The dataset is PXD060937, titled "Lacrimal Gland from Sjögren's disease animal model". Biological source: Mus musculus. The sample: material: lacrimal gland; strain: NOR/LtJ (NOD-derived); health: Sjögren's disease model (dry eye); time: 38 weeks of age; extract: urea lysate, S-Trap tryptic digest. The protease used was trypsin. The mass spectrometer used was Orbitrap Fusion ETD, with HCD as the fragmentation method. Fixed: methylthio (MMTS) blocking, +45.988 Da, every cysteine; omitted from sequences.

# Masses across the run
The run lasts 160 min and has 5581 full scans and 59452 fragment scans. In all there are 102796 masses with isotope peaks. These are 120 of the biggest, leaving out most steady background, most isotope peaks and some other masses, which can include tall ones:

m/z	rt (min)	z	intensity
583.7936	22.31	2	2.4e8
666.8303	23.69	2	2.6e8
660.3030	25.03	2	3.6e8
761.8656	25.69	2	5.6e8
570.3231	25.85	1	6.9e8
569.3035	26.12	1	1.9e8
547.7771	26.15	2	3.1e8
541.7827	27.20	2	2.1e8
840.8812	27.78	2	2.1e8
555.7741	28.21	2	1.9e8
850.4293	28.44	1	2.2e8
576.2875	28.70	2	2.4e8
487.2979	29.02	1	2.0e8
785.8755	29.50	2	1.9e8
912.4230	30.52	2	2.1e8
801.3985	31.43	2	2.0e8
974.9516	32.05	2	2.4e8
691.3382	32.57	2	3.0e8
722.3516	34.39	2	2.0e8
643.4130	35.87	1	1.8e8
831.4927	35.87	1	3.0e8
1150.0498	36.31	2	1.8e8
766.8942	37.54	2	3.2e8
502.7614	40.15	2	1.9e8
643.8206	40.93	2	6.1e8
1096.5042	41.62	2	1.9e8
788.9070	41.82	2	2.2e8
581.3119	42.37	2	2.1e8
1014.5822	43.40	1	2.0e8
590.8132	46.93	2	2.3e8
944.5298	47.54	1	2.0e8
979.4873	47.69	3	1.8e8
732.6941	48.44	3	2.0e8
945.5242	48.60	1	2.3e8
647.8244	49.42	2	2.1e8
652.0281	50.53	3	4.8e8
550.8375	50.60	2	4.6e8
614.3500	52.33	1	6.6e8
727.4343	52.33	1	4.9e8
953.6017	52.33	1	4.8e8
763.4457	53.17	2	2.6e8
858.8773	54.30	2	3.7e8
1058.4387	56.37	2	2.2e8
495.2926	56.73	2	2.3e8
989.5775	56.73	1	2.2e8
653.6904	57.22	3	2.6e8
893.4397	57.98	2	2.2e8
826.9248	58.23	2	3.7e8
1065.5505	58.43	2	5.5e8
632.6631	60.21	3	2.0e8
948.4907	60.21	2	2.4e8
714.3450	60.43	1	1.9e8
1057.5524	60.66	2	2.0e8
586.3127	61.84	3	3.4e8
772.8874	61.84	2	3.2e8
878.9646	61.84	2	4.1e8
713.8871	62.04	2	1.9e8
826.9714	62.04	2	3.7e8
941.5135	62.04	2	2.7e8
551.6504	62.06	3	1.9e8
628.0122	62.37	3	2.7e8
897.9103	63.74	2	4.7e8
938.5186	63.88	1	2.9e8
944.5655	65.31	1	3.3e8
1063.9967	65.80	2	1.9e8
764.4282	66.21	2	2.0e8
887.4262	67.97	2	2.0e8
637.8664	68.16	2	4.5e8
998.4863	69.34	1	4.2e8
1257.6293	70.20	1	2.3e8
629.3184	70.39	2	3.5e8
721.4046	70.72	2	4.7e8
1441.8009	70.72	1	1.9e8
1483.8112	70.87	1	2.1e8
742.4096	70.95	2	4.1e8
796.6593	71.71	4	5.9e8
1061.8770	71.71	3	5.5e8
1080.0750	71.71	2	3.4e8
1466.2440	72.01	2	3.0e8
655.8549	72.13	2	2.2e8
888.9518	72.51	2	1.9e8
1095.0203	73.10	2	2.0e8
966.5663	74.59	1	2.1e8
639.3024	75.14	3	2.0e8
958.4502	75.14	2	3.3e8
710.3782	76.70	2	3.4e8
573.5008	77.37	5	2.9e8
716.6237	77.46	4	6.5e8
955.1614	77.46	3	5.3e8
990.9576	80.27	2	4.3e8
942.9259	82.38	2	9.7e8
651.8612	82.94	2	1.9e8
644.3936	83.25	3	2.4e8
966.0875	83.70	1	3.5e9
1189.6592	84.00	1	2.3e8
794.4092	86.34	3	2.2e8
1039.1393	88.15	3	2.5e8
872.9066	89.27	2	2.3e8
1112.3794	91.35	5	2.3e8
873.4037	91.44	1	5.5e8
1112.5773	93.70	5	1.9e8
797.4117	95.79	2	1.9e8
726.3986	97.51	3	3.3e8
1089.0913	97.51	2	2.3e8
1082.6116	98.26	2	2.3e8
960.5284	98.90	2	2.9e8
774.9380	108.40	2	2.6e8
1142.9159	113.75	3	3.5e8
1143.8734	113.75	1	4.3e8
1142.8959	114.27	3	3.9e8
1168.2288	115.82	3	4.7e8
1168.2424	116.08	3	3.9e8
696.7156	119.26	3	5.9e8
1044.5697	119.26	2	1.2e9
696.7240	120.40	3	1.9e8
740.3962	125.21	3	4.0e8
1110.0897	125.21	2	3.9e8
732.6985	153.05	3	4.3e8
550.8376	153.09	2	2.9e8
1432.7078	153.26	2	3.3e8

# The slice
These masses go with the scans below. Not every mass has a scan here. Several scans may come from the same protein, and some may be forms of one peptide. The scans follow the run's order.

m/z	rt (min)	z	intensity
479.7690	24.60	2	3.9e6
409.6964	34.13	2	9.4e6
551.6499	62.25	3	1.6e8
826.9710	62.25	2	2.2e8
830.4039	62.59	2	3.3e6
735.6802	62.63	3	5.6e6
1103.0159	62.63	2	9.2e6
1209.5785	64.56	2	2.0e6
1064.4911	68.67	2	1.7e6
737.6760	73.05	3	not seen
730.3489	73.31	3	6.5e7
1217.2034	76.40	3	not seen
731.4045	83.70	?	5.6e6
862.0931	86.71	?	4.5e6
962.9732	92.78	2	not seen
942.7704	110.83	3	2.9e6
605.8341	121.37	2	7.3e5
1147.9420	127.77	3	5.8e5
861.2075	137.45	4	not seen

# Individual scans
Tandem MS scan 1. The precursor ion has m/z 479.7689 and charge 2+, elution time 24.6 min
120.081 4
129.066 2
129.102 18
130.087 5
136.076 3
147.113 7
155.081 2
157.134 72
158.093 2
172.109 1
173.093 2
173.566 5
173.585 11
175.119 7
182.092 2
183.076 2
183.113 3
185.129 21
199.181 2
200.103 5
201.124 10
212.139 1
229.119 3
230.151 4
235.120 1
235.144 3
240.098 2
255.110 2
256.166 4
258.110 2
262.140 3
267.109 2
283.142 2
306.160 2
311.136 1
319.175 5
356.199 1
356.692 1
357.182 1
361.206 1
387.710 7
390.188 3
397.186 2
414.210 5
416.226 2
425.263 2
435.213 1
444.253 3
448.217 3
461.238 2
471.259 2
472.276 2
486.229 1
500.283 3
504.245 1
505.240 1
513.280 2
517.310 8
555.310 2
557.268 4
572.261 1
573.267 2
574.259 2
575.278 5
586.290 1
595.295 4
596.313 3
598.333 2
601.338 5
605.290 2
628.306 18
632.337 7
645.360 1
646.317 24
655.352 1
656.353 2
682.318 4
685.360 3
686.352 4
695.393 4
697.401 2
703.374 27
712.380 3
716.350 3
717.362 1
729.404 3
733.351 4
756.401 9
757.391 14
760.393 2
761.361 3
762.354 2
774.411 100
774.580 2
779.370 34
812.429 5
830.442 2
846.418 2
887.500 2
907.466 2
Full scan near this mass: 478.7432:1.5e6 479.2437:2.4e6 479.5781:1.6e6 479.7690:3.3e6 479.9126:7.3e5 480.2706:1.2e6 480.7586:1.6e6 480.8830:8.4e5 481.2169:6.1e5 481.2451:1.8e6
Interpreted peaks: 147.11 y1 +K; 262.14 y2 +D; 361.21 y3 +V; 517.31 y4 +R; 632.34 y5 +D; 703.37 y6 +A; 774.41 y7 +A; 387.71 y7^2+; 887.50 y8 +I; 444.25 y8^2+; 185.13 b2 +AI; 256.17 b3 +A; 598.33 b6 +ADR; 697.40 b7 +V; 812.43 b8 +D; 129.10 y1-H2O; 130.09 y1-NH3; 500.28 y4-NH3; 685.36 y6-H2O; 686.35 y6-NH3; 756.40 y7-H2O; 757.39 y7-NH3; 157.13 a2; 471.26 precursor-NH3^2+; 258.11 internal AAD; 414.21 internal AADR; 486.23 internal DRVD
Proposed sequence: AIAADRVDK (very strong, 99%)
Source protein: Odorant-binding protein 1a (Obp1a, Q9D3H2)

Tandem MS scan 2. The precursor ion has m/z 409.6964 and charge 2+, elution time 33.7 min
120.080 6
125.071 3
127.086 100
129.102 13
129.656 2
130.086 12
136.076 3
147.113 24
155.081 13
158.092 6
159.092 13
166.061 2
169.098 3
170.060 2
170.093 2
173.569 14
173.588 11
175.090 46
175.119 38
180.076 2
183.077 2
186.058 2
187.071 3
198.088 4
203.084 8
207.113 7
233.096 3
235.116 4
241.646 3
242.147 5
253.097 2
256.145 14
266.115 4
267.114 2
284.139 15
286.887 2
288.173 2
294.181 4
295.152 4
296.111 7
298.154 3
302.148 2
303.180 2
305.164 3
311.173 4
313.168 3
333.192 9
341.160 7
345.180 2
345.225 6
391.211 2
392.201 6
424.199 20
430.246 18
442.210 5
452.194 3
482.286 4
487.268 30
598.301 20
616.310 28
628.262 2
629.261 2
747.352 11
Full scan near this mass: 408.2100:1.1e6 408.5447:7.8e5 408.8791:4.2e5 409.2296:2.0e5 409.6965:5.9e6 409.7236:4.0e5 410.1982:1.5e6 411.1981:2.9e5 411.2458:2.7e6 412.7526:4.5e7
Interpreted peaks: 147.11 y1 +K; 333.19 y2 +W; 430.25 y3 +P; 487.27 y4 +G; 616.31 y5 +E; 747.35 y6 +M; 203.08 b2 +AM; 129.10 y1-H2O; 130.09 y1-NH3; 598.30 y5-H2O; 175.09 a2; 341.16 internal GPW; 159.09 Imm-W
Proposed sequence: AMEGPWK (very strong, 99%)
Source protein: Odorant-binding protein 1a (Obp1a, Q9D3H2)

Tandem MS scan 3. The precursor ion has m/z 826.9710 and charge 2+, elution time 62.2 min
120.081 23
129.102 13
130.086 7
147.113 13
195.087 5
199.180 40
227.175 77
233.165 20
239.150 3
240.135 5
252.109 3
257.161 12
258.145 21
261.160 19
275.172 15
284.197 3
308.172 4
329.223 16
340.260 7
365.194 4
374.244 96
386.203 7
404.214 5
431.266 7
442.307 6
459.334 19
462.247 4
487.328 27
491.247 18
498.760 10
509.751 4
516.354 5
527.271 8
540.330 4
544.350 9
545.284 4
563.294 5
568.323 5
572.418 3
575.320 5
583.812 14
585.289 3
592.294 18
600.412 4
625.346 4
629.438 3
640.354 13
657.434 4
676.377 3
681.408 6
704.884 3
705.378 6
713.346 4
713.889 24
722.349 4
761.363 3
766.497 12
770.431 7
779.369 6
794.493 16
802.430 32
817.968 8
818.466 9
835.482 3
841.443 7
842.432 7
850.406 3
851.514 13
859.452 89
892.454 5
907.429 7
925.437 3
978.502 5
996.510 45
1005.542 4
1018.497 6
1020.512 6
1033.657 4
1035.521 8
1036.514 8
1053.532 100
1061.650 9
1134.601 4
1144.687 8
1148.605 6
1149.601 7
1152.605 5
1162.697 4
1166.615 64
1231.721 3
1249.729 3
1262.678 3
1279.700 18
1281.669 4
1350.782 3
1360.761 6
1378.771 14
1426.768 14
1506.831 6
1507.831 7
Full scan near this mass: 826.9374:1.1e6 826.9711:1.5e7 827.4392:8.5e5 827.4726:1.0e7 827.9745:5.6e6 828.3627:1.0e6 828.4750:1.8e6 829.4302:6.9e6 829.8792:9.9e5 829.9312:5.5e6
Interpreted peaks: 147.11 y1 +K; 275.17 y2 +Q; 404.21 y3 +E; 491.25 y4 +S; 592.29 y5 +T; 705.38 y6 +L; 802.43 y7 +P; 859.45 y8 +G; 996.51 y9 +H; 498.76 y9^2+; 1053.53 y10 +G; 527.27 y10^2+; 1166.62 y11 +L; 583.81 y11^2+; 1279.70 y12 +I; 640.35 y12^2+; 1426.77 y13 +F; 713.89 y13^2+; 770.43 y14^2+ +L; 227.18 b2 +LL; 374.24 b3 +F; 487.33 b4 +I; 600.41 b5 +L; 657.43 b6 +G; 794.49 b7 +H; 851.51 b8 +G; 1061.65 b10 +PL; 1162.70 b11 +T; 1249.73 b12 +S; 1378.77 b13 +E; 1506.83 b14 +Q; 129.10 y1-H2O; 130.09 y1-NH3; 257.16 y2-H2O; 258.15 y2-NH3; 386.20 y3-H2O; 841.44 y8-H2O; 842.43 y8-NH3; 978.50 y9-H2O; 1035.52 y10-H2O; 1036.51 y10-NH3; 1148.61 y11-H2O; 1262.68 y12-NH3; 704.88 y13-H2O^2+; 1144.69 b11-H2O; 1231.72 b12-H2O; 1360.76 b13-H2O; 199.18 a2; 459.33 a4; 572.42 a5; 629.44 a6; 766.50 a7; 1033.66 a10; 1350.78 a13; 817.97 precursor-H2O^2+; 818.47 precursor-NH3^2+; 195.09 internal GH; 233.17 internal LF-CO; 252.11 internal GHG; 261.16 internal LF; 284.20 internal ILG; 308.17 internal LGH; 365.19 internal LGHG; 431.27 internal FILG; 120.08 Imm-F; 1149.60 y11-H2O 13C; 1507.83 b14 13C
Proposed sequence: LLFILGHGPLTSEQK (very strong, 99%)
Source protein: Odorant-binding protein 1a (Obp1a, Q9D3H2)

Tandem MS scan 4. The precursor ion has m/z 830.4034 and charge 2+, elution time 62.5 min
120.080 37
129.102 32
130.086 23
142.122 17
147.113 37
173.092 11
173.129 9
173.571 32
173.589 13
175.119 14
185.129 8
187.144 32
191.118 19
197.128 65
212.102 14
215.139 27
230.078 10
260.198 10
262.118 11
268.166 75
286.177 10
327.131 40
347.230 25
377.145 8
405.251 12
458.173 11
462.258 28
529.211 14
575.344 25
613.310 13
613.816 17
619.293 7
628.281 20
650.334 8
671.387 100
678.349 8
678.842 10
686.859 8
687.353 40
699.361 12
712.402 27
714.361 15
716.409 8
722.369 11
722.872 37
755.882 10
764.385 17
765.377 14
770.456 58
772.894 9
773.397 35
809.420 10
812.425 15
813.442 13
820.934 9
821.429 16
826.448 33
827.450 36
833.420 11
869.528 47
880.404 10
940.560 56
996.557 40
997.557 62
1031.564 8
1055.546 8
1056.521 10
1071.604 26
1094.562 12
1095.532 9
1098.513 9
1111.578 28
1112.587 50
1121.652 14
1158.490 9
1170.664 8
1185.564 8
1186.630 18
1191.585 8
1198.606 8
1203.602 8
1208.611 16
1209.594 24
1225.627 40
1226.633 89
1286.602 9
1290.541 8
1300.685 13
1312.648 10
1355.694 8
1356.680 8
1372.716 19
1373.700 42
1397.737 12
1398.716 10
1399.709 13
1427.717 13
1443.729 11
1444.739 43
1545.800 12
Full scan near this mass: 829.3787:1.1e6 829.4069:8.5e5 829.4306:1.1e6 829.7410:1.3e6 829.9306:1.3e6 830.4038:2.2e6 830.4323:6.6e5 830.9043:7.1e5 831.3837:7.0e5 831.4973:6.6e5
Interpreted peaks: 175.12 y1 +R; 671.39 y6; 770.46 y7 +V; 869.53 y8 +V; 940.56 y9 +A; 1071.60 y10 +M; 1186.63 y11 +D; 1300.69 y12 +N; 1397.74 y13 +P; 699.36 y13^2+
Proposed sequence: ICPNDMAVVPITANR (very strong, 99%)
Source protein: Prolactin-inducible protein homolog (Pip, P02816)

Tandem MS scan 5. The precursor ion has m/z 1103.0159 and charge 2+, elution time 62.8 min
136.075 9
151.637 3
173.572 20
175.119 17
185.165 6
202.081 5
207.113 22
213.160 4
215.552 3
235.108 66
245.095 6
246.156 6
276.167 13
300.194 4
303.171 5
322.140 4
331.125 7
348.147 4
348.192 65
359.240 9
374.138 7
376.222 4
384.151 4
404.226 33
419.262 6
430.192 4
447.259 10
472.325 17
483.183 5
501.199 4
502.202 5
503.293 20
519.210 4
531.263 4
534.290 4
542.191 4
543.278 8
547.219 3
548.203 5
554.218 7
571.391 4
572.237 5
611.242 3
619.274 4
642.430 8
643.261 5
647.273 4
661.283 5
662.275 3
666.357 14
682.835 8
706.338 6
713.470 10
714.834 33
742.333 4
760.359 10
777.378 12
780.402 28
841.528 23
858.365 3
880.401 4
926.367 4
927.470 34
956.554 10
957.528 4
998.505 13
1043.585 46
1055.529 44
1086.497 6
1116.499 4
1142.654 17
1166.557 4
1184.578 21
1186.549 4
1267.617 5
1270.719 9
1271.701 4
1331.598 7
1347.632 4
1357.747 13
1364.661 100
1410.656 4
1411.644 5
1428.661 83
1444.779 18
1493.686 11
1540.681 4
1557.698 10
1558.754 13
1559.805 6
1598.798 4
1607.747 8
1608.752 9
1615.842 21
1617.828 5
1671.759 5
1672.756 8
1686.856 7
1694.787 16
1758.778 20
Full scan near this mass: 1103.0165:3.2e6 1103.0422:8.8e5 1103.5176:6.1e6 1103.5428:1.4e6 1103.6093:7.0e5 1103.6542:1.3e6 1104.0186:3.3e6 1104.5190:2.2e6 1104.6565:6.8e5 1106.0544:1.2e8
Interpreted peaks: 175.12 y1 +R; 276.17 y2 +T; 404.23 y3 +Q; 503.29 y4 +V; 666.36 y5 +Y; 780.40 y6 +N; 927.47 y7 +F; 998.51 y8 +A; 1055.53 y9 +G; 1184.58 y10 +E; 1331.60 y11 +M(ox); 1428.66 y12 +P; 714.83 y12^2+; 1557.70 y13 +E; 1671.76 y14 +N; 1758.78 y15 +S; 235.11 b2 +AY; 348.19 b3 +L; 447.26 b4 +V; 534.29 b5 +S; 777.38 b7 +NE; 1166.56 y10-H2O; 1364.66 y12-CH4SO; 1410.66 y12-H2O; 1411.64 y12-NH3; 682.84 y12-CH4SO^2+; 1540.68 y13-NH3; 1607.75 y14-CH4SO; 1694.79 y15-CH4SO; 760.36 b7-NH3; 207.11 a2; 185.17 internal LV-CO; 202.08 internal SN; 213.16 internal LV; 245.10 internal PM(ox); 300.19 internal LVS; 331.13 internal SNE; 374.14 internal EPM(ox); 376.22 internal YLV; 430.19 internal VSNE; 136.08 Imm-Y; 1608.75 y14-CH4SO 13C; 1672.76 y14 13C
Proposed sequence: AYLVSNEPM(ox)EGAFNYVQTR (very strong, 99%)
Source protein: Prolactin-inducible protein homolog (Pip, P02816)

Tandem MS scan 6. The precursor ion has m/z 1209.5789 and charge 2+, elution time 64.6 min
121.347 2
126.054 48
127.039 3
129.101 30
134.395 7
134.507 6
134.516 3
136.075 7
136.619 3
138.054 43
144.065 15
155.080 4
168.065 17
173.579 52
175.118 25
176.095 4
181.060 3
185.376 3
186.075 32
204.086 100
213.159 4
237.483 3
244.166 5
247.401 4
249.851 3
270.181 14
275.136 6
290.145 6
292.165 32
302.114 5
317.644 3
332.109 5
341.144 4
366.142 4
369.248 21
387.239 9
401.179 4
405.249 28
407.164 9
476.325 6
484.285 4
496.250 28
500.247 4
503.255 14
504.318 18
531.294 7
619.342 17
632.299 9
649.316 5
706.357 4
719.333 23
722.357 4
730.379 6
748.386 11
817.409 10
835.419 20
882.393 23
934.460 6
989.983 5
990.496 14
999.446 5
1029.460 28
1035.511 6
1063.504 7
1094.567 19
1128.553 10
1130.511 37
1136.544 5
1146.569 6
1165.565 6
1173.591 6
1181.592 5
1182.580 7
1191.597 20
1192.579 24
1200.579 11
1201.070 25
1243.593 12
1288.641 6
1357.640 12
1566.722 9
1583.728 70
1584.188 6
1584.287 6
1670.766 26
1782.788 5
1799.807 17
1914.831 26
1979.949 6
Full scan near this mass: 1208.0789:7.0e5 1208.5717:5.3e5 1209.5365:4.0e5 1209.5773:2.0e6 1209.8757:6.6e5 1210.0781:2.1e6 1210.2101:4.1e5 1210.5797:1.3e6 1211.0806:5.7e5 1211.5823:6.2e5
Interpreted peaks: 175.12 y1 +R; 290.15 y2 +D; 503.26 y4 +NV; 632.30 y5 +E; 719.33 y6 +S; 882.39 y7 +Y; 1029.46 y8 +F; 1130.51 y9 +T; 1243.59 y10 +L; 1357.64 y11 +N; 1583.73 y13 +PE; 1670.77 y14 +S; 1799.81 y15 +E; 1914.83 y16 +D; 292.17 b2 +YK; 405.25 b3 +L; 504.32 b4 +V; 619.34 b5 +D; 748.39 b6 +E; 835.42 b7 +S; 1288.64 b11; 1782.79 y15-NH3; 275.14 b2-NH3; 387.24 b3-H2O; 730.38 b6-H2O; 817.41 b7-H2O; 476.33 a4; 1200.58 precursor-H2O^2+; 1201.07 precursor-NH3^2+; 213.16 internal LV; 332.11 internal DES; 341.14 internal PEN; 136.08 Imm-Y
Proposed sequence: YKLVDESPENLTFYSENVDR (very strong, 99%)
Source protein: Odorant-binding protein 1a (Obp1a, Q9D3H2)

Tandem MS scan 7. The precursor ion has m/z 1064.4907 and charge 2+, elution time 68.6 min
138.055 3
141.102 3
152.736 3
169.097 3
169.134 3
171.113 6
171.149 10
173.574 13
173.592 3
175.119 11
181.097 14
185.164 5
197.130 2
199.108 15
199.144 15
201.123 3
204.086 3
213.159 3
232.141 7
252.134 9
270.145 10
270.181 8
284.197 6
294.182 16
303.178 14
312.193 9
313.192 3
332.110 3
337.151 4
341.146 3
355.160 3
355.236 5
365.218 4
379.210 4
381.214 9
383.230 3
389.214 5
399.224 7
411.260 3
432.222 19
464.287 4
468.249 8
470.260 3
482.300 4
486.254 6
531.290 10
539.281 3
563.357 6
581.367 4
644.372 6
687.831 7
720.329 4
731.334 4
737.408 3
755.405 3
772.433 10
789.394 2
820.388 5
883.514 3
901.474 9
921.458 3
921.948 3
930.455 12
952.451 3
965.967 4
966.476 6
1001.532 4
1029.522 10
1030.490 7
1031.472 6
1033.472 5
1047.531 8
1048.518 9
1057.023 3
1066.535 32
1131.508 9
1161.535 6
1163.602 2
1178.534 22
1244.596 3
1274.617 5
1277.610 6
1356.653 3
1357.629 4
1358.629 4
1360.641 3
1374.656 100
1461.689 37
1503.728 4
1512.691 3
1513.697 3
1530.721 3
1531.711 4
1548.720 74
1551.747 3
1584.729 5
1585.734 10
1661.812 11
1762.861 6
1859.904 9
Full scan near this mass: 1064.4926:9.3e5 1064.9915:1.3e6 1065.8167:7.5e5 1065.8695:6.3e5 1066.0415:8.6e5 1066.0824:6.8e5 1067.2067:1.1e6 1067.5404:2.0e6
Interpreted peaks: 175.12 y1 +R; 389.21 y3 +VD; 720.33 y6 +SEN(deam); 1131.51 y9 +TFY; 1244.60 y10 +L; 1358.63 y11 +N; 1584.73 y13 +PE; 213.16 b2 +LV; 185.16 a2
Proposed sequence: LVDESPENLTFYSEN(deam)VDR (weak, 60%)
Source protein: Odorant-binding protein 1a (Obp1a, Q9D3H2), if the peptide is right

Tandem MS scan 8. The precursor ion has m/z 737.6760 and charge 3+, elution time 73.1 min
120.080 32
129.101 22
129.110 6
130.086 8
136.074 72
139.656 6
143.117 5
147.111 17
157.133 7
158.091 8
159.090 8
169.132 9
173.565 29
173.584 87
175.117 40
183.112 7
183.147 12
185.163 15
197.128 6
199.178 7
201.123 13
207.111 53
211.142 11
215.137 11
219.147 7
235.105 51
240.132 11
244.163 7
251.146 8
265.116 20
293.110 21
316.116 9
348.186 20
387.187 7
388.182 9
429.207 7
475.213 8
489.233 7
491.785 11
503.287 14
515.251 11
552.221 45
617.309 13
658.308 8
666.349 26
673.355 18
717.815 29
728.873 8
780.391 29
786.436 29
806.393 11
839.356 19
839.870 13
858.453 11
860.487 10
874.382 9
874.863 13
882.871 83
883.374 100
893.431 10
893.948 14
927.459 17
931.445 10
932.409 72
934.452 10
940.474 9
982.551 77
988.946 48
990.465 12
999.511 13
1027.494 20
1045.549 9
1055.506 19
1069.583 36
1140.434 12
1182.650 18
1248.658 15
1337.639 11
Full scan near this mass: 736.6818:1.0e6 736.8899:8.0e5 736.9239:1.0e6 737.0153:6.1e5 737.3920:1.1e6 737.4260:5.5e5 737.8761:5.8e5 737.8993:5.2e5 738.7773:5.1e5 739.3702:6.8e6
Relative to scan 5, this peptide measures about 5.99 Da heavier. The peaks in common include that scan's b2, b3, y1, y4, y5, y6, y7 and y9. Moved by the same mass, divided by the ion's charge: scan 5's y12^2+ to 717.82.
Interpreted peaks: 175.12 y1 +R; 503.29 y4 +VQT; 666.35 y5 +Y; 780.39 y6 +N; 927.46 y7 +F; 1055.51 y9 +GA; 717.82 y12^2+ +PME(na); 839.36 y14^2+ +NE; 882.87 y15^2+ +S; 932.41 y16^2+ +V; 988.95 y17^2+ +L; 235.11 b2 +AY; 348.19 b3 +L; 158.09 y1-NH3; 387.19 y3-NH3; 207.11 a2; 120.08 Imm-F; 129.11 Imm-R; 136.07 Imm-Y; 883.37 y15^2+ 13C
Proposed sequence: AYLVSNEPMEGAFNYVQTR with a sodium ion in place of a proton (+21.982 Da) (unlocalised) (strong, 90%)
Source protein: Prolactin-inducible protein homolog (Pip, P02816)

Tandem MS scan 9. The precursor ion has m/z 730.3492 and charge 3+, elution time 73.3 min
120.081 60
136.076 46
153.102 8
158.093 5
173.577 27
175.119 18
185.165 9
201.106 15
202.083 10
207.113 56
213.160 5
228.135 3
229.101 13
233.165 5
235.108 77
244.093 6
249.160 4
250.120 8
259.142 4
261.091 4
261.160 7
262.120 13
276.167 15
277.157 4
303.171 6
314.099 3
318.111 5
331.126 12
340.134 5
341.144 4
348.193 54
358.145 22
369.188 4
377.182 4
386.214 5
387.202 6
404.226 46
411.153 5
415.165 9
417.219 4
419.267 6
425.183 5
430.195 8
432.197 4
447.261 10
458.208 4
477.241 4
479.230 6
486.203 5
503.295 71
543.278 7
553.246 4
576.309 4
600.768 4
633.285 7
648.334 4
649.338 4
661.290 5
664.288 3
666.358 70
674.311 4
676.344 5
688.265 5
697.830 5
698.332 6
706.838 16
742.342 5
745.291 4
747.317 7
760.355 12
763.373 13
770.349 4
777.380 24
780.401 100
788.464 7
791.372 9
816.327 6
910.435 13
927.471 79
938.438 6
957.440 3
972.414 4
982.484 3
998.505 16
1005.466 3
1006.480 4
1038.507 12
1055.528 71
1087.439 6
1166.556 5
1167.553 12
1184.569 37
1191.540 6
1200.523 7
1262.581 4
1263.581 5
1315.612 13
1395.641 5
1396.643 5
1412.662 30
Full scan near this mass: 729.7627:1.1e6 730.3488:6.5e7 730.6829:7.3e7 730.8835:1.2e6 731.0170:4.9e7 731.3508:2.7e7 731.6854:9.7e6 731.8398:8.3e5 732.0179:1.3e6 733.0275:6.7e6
Against scan 5, this peptide measures about 15.99 Da lighter. Recurring here: that scan's y3, y4, y5, y6, y7, y8, y9 and y10. Moved by the same mass, divided by the ion's charge: that scan's y11 to 1315.61, y12 to 1412.66, y12^2+ to 706.84.
Interpreted peaks: 175.12 y1 +R; 276.17 y2 +T; 404.23 y3 +Q; 503.30 y4 +V; 666.36 y5 +Y; 780.40 y6 +N; 927.47 y7 +F; 998.51 y8 +A; 1055.53 y9 +G; 1184.57 y10 +E; 1315.61 y11 +M; 1412.66 y12 +P; 706.84 y12^2+; 235.11 b2 +AY; 348.19 b3 +L; 447.26 b4 +V; 648.33 b6 +SN; 777.38 b7 +E; 1005.47 b9 +PM; 1191.54 b11 +EG; 1262.58 b12 +A; 158.09 y1-NH3; 259.14 y2-NH3; 386.21 y3-H2O; 387.20 y3-NH3; 649.34 y5-NH3; 763.37 y6-NH3; 910.44 y7-NH3; 1038.51 y9-NH3; 1166.56 y10-H2O; 1167.55 y10-NH3; 1395.64 y12-NH3; 697.83 y12-H2O^2+; 760.36 b7-NH3; 207.11 a2; 419.27 a4; 185.17 internal LV-CO; 201.11 internal PM-CO; 202.08 internal SN; 213.16 internal LV; 228.14 internal VQ; 229.10 internal PM; 244.09 internal NE; 249.16 internal YL-CO; 261.09 internal ME; 262.12 internal FN; 277.16 internal YL; 318.11 internal MEG; 331.13 internal SNE; 340.13 internal EPM-H2O; 341.14 internal NEP; 358.15 internal EPM; 377.18 internal NYV; 415.17 internal PMEG; 425.18 internal FNY; 430.20 internal VSNE; 486.20 internal PMEGA; 120.08 Imm-F; 136.08 Imm-Y; 698.33 y12-H2O^2+ 13C; 1263.58 b12 13C; 1396.64 y12-NH3 13C
Proposed sequence: AYLVSNEPMEGAFNYVQTR (very strong, 99%)
Source protein: Prolactin-inducible protein homolog (Pip, P02816)

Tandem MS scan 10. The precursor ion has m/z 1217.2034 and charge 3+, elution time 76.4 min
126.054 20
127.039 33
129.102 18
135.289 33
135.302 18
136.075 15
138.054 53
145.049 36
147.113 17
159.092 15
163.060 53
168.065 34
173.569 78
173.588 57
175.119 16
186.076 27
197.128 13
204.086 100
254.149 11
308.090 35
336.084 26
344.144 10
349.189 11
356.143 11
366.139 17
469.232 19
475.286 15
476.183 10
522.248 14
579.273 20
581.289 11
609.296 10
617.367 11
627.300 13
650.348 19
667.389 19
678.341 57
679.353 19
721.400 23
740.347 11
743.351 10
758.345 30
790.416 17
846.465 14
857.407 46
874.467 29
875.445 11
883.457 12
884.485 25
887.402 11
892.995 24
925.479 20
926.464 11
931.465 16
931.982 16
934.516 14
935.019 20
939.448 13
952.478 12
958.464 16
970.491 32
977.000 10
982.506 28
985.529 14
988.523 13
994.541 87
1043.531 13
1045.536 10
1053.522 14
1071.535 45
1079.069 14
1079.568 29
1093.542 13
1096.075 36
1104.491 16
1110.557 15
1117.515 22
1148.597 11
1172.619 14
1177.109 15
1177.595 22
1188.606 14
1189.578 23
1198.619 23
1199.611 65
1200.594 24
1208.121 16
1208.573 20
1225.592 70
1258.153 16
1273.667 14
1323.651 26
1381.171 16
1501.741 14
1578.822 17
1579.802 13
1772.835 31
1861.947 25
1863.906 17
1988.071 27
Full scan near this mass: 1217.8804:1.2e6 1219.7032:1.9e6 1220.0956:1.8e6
Interpreted peaks: 147.11 y1 +K; 349.19 y3 +MA; 721.40 y7; 925.48 y9 +GF; 982.51 y10 +G; 1110.56 y11 +Q; 1772.84 y17; 1225.59 y24^2+; 1323.65 y26^2+ +PV; 336.08 b2 +CW; 129.10 y1-H2O; 1093.54 y11-NH3; 308.09 a2; 136.08 Imm-Y; 159.09 Imm-W
Proposed sequence: CWSSDTYNPVPGVMHGVPSSNNYQGGFGTTLMAK via the M+1 peak (moderate, 65%) or CWSSDTYN(deam)PVPGVMHGVPSSNNYQGGFGTTLMAK (very weak, 25%)
Source protein: 3-hydroxyisobutyrate dehydrogenase, mitochondrial (Hibadh, Q99L13)

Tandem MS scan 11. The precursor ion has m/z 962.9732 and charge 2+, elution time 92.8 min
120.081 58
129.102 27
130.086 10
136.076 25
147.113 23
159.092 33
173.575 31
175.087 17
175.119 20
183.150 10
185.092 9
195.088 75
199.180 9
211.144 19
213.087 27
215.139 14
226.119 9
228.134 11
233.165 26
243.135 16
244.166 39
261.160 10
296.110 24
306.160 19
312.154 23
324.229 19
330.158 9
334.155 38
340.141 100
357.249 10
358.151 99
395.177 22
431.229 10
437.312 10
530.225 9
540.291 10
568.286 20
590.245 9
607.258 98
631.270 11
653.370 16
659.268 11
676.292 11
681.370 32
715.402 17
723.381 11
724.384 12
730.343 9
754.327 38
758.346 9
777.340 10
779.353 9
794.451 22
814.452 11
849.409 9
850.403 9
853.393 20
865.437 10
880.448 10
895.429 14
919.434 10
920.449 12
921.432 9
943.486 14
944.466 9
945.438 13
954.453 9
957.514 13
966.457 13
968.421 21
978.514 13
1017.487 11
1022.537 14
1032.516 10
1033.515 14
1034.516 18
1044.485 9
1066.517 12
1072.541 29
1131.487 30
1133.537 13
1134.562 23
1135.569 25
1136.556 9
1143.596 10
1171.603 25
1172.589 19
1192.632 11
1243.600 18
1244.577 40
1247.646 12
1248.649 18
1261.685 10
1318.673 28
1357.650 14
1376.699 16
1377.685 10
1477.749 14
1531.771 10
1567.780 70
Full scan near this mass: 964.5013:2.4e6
Interpreted peaks: 147.11 y1 +K; 296.11 y2 +C; 395.18 y3 +V; 607.26 y5 +PD; 754.33 y6 +F; 853.39 y7 +V; 968.42 y8 +D; 1131.49 y9 +Y; 1244.58 y10 +L; 1357.65 y11 +I; 1567.78 y13 +PL; 195.09 b2 +HG; 358.15 b3 +Y; 568.29 b5 +PL; 681.37 b6 +I; 794.45 b7 +L; 957.51 b8 +Y; 1072.54 b9 +D; 1171.60 b10 +V; 1318.67 b11 +F; 129.10 y1-H2O; 130.09 y1-NH3; 340.14 b3-H2O; 330.16 a3; 540.29 a5; 954.45 precursor-NH3^2+; 183.15 internal PL-CO; 185.09 internal PD-CO; 211.14 internal PL; 213.09 internal PD; 312.15 internal PDV; 324.23 internal PLI; 431.23 internal GYPL; 437.31 internal PLIL; 715.40 internal PLILYD; 120.08 Imm-F; 136.08 Imm-Y
Proposed sequence: HGYPLILYDVFPDVCK (very strong, 99%)
Source protein: 3-hydroxyisobutyrate dehydrogenase, mitochondrial (Hibadh, Q99L13)

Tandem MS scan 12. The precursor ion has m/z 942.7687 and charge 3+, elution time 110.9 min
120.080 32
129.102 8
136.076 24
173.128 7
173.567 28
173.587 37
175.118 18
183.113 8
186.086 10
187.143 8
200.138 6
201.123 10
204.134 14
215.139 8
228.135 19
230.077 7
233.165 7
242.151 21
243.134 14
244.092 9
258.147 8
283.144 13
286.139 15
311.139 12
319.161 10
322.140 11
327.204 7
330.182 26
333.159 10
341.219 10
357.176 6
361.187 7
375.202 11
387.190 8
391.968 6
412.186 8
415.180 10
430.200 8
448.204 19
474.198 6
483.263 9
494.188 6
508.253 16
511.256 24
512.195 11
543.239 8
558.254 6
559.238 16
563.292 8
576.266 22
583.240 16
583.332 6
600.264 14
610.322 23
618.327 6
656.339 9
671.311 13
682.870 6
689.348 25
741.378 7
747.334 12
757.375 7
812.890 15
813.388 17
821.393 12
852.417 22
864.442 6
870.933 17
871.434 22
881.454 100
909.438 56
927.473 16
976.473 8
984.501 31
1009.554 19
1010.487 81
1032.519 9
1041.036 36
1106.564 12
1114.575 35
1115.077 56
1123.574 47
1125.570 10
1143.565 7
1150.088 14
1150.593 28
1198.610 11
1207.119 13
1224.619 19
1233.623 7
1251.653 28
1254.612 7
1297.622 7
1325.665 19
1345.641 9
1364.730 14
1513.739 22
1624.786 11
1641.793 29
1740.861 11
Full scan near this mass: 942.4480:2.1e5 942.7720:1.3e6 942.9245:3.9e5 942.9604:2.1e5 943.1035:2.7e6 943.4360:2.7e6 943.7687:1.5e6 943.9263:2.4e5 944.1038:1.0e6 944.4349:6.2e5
Interpreted peaks: 204.13 y2 +GK; 319.16 y3 +D; 448.20 y4 +E; 576.27 y5 +Q; 689.35 y6 +L; 852.42 y7 +Y; 909.44 y8 +G; 1010.49 y9 +T; 1123.57 y10 +I; 1224.62 y11 +T; 1325.67 y12 +T; 201.12 b2 +VT; 511.26 b4 +FY; 610.32 b5 +V; 129.10 y1-H2O; 430.20 y4-H2O; 558.25 y5-H2O; 559.24 y5-NH3; 183.11 b2-H2O; 330.18 b3-H2O; 173.13 a2; 483.26 a4; 322.14 internal TGY; 412.19 internal TFY; 120.08 Imm-F; 136.08 Imm-Y
Proposed sequence: VTFYVNENGQCSLTTITGYLQEDGK (very strong, 99%)
Source protein: Odorant-binding protein 1a (Obp1a, Q9D3H2)
Likely interfering peptide: GDLENAFLNLVQCIQNKPLYFADR [z=3] - 175.12 y1; 286.14 b3; 361.19 y3; 508.25 y4; 600.26 b6; 747.33 b7; 881.45 y7; 1009.55 y8; 1251.65 y10; 1364.73 y11; 1513.74 y12; 1641.79 y13; 1740.86 y14

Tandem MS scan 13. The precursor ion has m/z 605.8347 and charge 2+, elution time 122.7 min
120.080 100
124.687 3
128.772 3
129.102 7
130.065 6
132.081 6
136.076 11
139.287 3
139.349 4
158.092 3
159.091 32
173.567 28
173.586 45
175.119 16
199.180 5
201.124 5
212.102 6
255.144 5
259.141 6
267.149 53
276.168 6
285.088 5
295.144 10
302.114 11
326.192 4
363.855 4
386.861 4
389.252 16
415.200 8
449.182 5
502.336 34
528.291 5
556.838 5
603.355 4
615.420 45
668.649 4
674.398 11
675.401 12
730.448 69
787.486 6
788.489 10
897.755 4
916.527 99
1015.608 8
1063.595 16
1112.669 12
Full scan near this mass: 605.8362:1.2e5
Interpreted peaks: 175.12 y1 +R; 276.17 y2 +T; 389.25 y3 +I; 502.34 y4 +I; 615.42 y5 +I; 730.45 y6 +D; 916.53 y7 +W; 1063.60 y8 +F; 295.14 b2 +FF; 158.09 y1-NH3; 259.14 y2-NH3; 267.15 a2; 302.11 internal WD; 415.20 internal WDI; 449.18 internal FWD; 120.08 Imm-F; 159.09 Imm-W
Proposed sequence: FFWDIIITR (very strong, 99%)
Source protein: Prolactin-inducible protein homolog (Pip, P02816)

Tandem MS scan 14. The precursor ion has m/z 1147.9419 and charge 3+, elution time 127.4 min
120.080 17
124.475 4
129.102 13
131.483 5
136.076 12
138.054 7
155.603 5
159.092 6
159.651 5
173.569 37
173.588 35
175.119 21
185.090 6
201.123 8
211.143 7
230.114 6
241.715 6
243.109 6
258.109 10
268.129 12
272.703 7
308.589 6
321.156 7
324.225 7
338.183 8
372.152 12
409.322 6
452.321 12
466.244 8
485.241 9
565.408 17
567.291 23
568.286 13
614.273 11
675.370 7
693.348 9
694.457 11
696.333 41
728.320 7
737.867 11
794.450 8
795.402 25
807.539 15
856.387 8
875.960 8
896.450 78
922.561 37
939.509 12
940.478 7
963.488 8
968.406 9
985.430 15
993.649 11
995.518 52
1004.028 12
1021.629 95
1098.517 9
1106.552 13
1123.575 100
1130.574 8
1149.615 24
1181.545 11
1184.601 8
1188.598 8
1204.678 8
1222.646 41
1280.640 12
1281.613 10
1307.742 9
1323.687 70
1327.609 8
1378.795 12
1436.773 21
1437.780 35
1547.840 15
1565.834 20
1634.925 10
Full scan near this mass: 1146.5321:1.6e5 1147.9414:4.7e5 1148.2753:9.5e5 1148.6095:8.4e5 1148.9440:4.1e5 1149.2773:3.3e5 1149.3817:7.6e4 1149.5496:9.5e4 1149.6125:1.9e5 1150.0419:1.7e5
Interpreted peaks: 175.12 y1 +R; 338.18 y2 +Y; 466.24 y3 +Q; 567.29 y4 +T; 696.33 y5 +E; 795.40 y6 +V; 896.45 y7 +T; 995.52 y8 +V; 1123.58 y9 +Q; 1222.65 y10 +V; 1323.69 y11 +T; 1436.77 y12 +I; 1565.83 y13 +E; 452.32 b4; 565.41 b5 +I; 694.46 b6 +E; 807.54 b7 +I; 922.56 b8 +D; 1021.63 b9 +V; 1634.93 b15; 321.16 y2-NH3; 1106.55 y9-NH3; 201.12 internal TV; 211.14 internal PL; 230.11 internal TQ; 243.11 internal NQ; 258.11 internal QE; 372.15 internal QEN; 136.08 Imm-Y; 1437.78 y12 13C
Proposed sequence: KPLLIEIDVPSTAQENQEITVQVTVETQYR (very strong, 99%)
Source protein: Prolactin-inducible protein homolog (Pip, P02816)

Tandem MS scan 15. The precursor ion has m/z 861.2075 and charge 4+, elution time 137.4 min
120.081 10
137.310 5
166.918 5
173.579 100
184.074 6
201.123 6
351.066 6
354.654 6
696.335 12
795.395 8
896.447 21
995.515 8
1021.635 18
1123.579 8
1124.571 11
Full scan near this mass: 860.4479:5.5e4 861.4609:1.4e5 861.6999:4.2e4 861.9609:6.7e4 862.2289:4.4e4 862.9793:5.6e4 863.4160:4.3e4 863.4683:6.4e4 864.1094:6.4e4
Same neutral mass as scan 14, at another charge, but 10 min later. Shared peaks include that scan's b9, y5, y6, y7, y8 and y9.
Interpreted peaks: 696.34 y5; 795.40 y6 +V; 896.45 y7 +T; 995.52 y8 +V; 1123.58 y9 +Q; 1021.64 b9
Proposed sequence: KPLLIEIDVPSTAQENQEITVQVTVETQYR (weak, 60%)
Source protein: Prolactin-inducible protein homolog (Pip, P02816), if the peptide is right

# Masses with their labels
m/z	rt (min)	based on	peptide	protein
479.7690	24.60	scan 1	AIAADRVDK	Obp1a
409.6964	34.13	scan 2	AMEGPWK	Obp1a
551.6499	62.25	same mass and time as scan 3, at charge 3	LLFILGHGPLTSEQK	Obp1a
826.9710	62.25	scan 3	LLFILGHGPLTSEQK	Obp1a
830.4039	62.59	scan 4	ICPNDMAVVPITANR	Pip
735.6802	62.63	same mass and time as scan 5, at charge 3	AYLVSNEPM(ox)EGAFNYVQTR	Pip
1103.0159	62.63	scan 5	AYLVSNEPM(ox)EGAFNYVQTR	Pip
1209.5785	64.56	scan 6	YKLVDESPENLTFYSENVDR	Obp1a
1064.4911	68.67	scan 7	LVDESPENLTFYSEN(deam)VDR (uncertain)	Obp1a, if the peptide is right
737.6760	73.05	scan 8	AYLVSNEPMEGAFNYVQTR with a sodium ion in place of a proton (+21.982 Da); the site is not settled	Pip
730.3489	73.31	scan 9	AYLVSNEPMEGAFNYVQTR	Pip
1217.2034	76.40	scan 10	CWSSDTYNPVPGVMHGVPSSNNYQGGFGTTLMAK via the M+1 peak (uncertain)	Hibadh
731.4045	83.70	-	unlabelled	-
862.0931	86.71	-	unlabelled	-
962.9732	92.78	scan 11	HGYPLILYDVFPDVCK	Hibadh
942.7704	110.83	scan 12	VTFYVNENGQCSLTTITGYLQEDGK	Obp1a
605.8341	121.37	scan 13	FFWDIIITR	Pip
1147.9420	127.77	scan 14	KPLLIEIDVPSTAQENQEITVQVTVETQYR	Pip
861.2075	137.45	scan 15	KPLLIEIDVPSTAQENQEITVQVTVETQYR (uncertain)	Pip, if the peptide is right

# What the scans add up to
- Scans 1, 2, 3, 6 and 12: 5 peptides of Odorant-binding protein 1a (Obp1a, Q9D3H2). These scans cover residues 17-23, 26-34, 59-83, 95-114 and 121-135 of its 163 residues. Scan 7 may belong here too.
- Scans 4, 5, 8, 9, 13 and 14: 4 peptides of Prolactin-inducible protein homolog (Pip, P02816). These scans cover residues 34-63, 70-88, 98-106 and 122-136 of its 146 residues. Scan 15 may belong here too.
- Scans 10 and 11: 2 peptides of 3-hydroxyisobutyrate dehydrogenase, mitochondrial (Hibadh, Q99L13). These scans cover residues 60-75 and 250-283 of its 335 residues.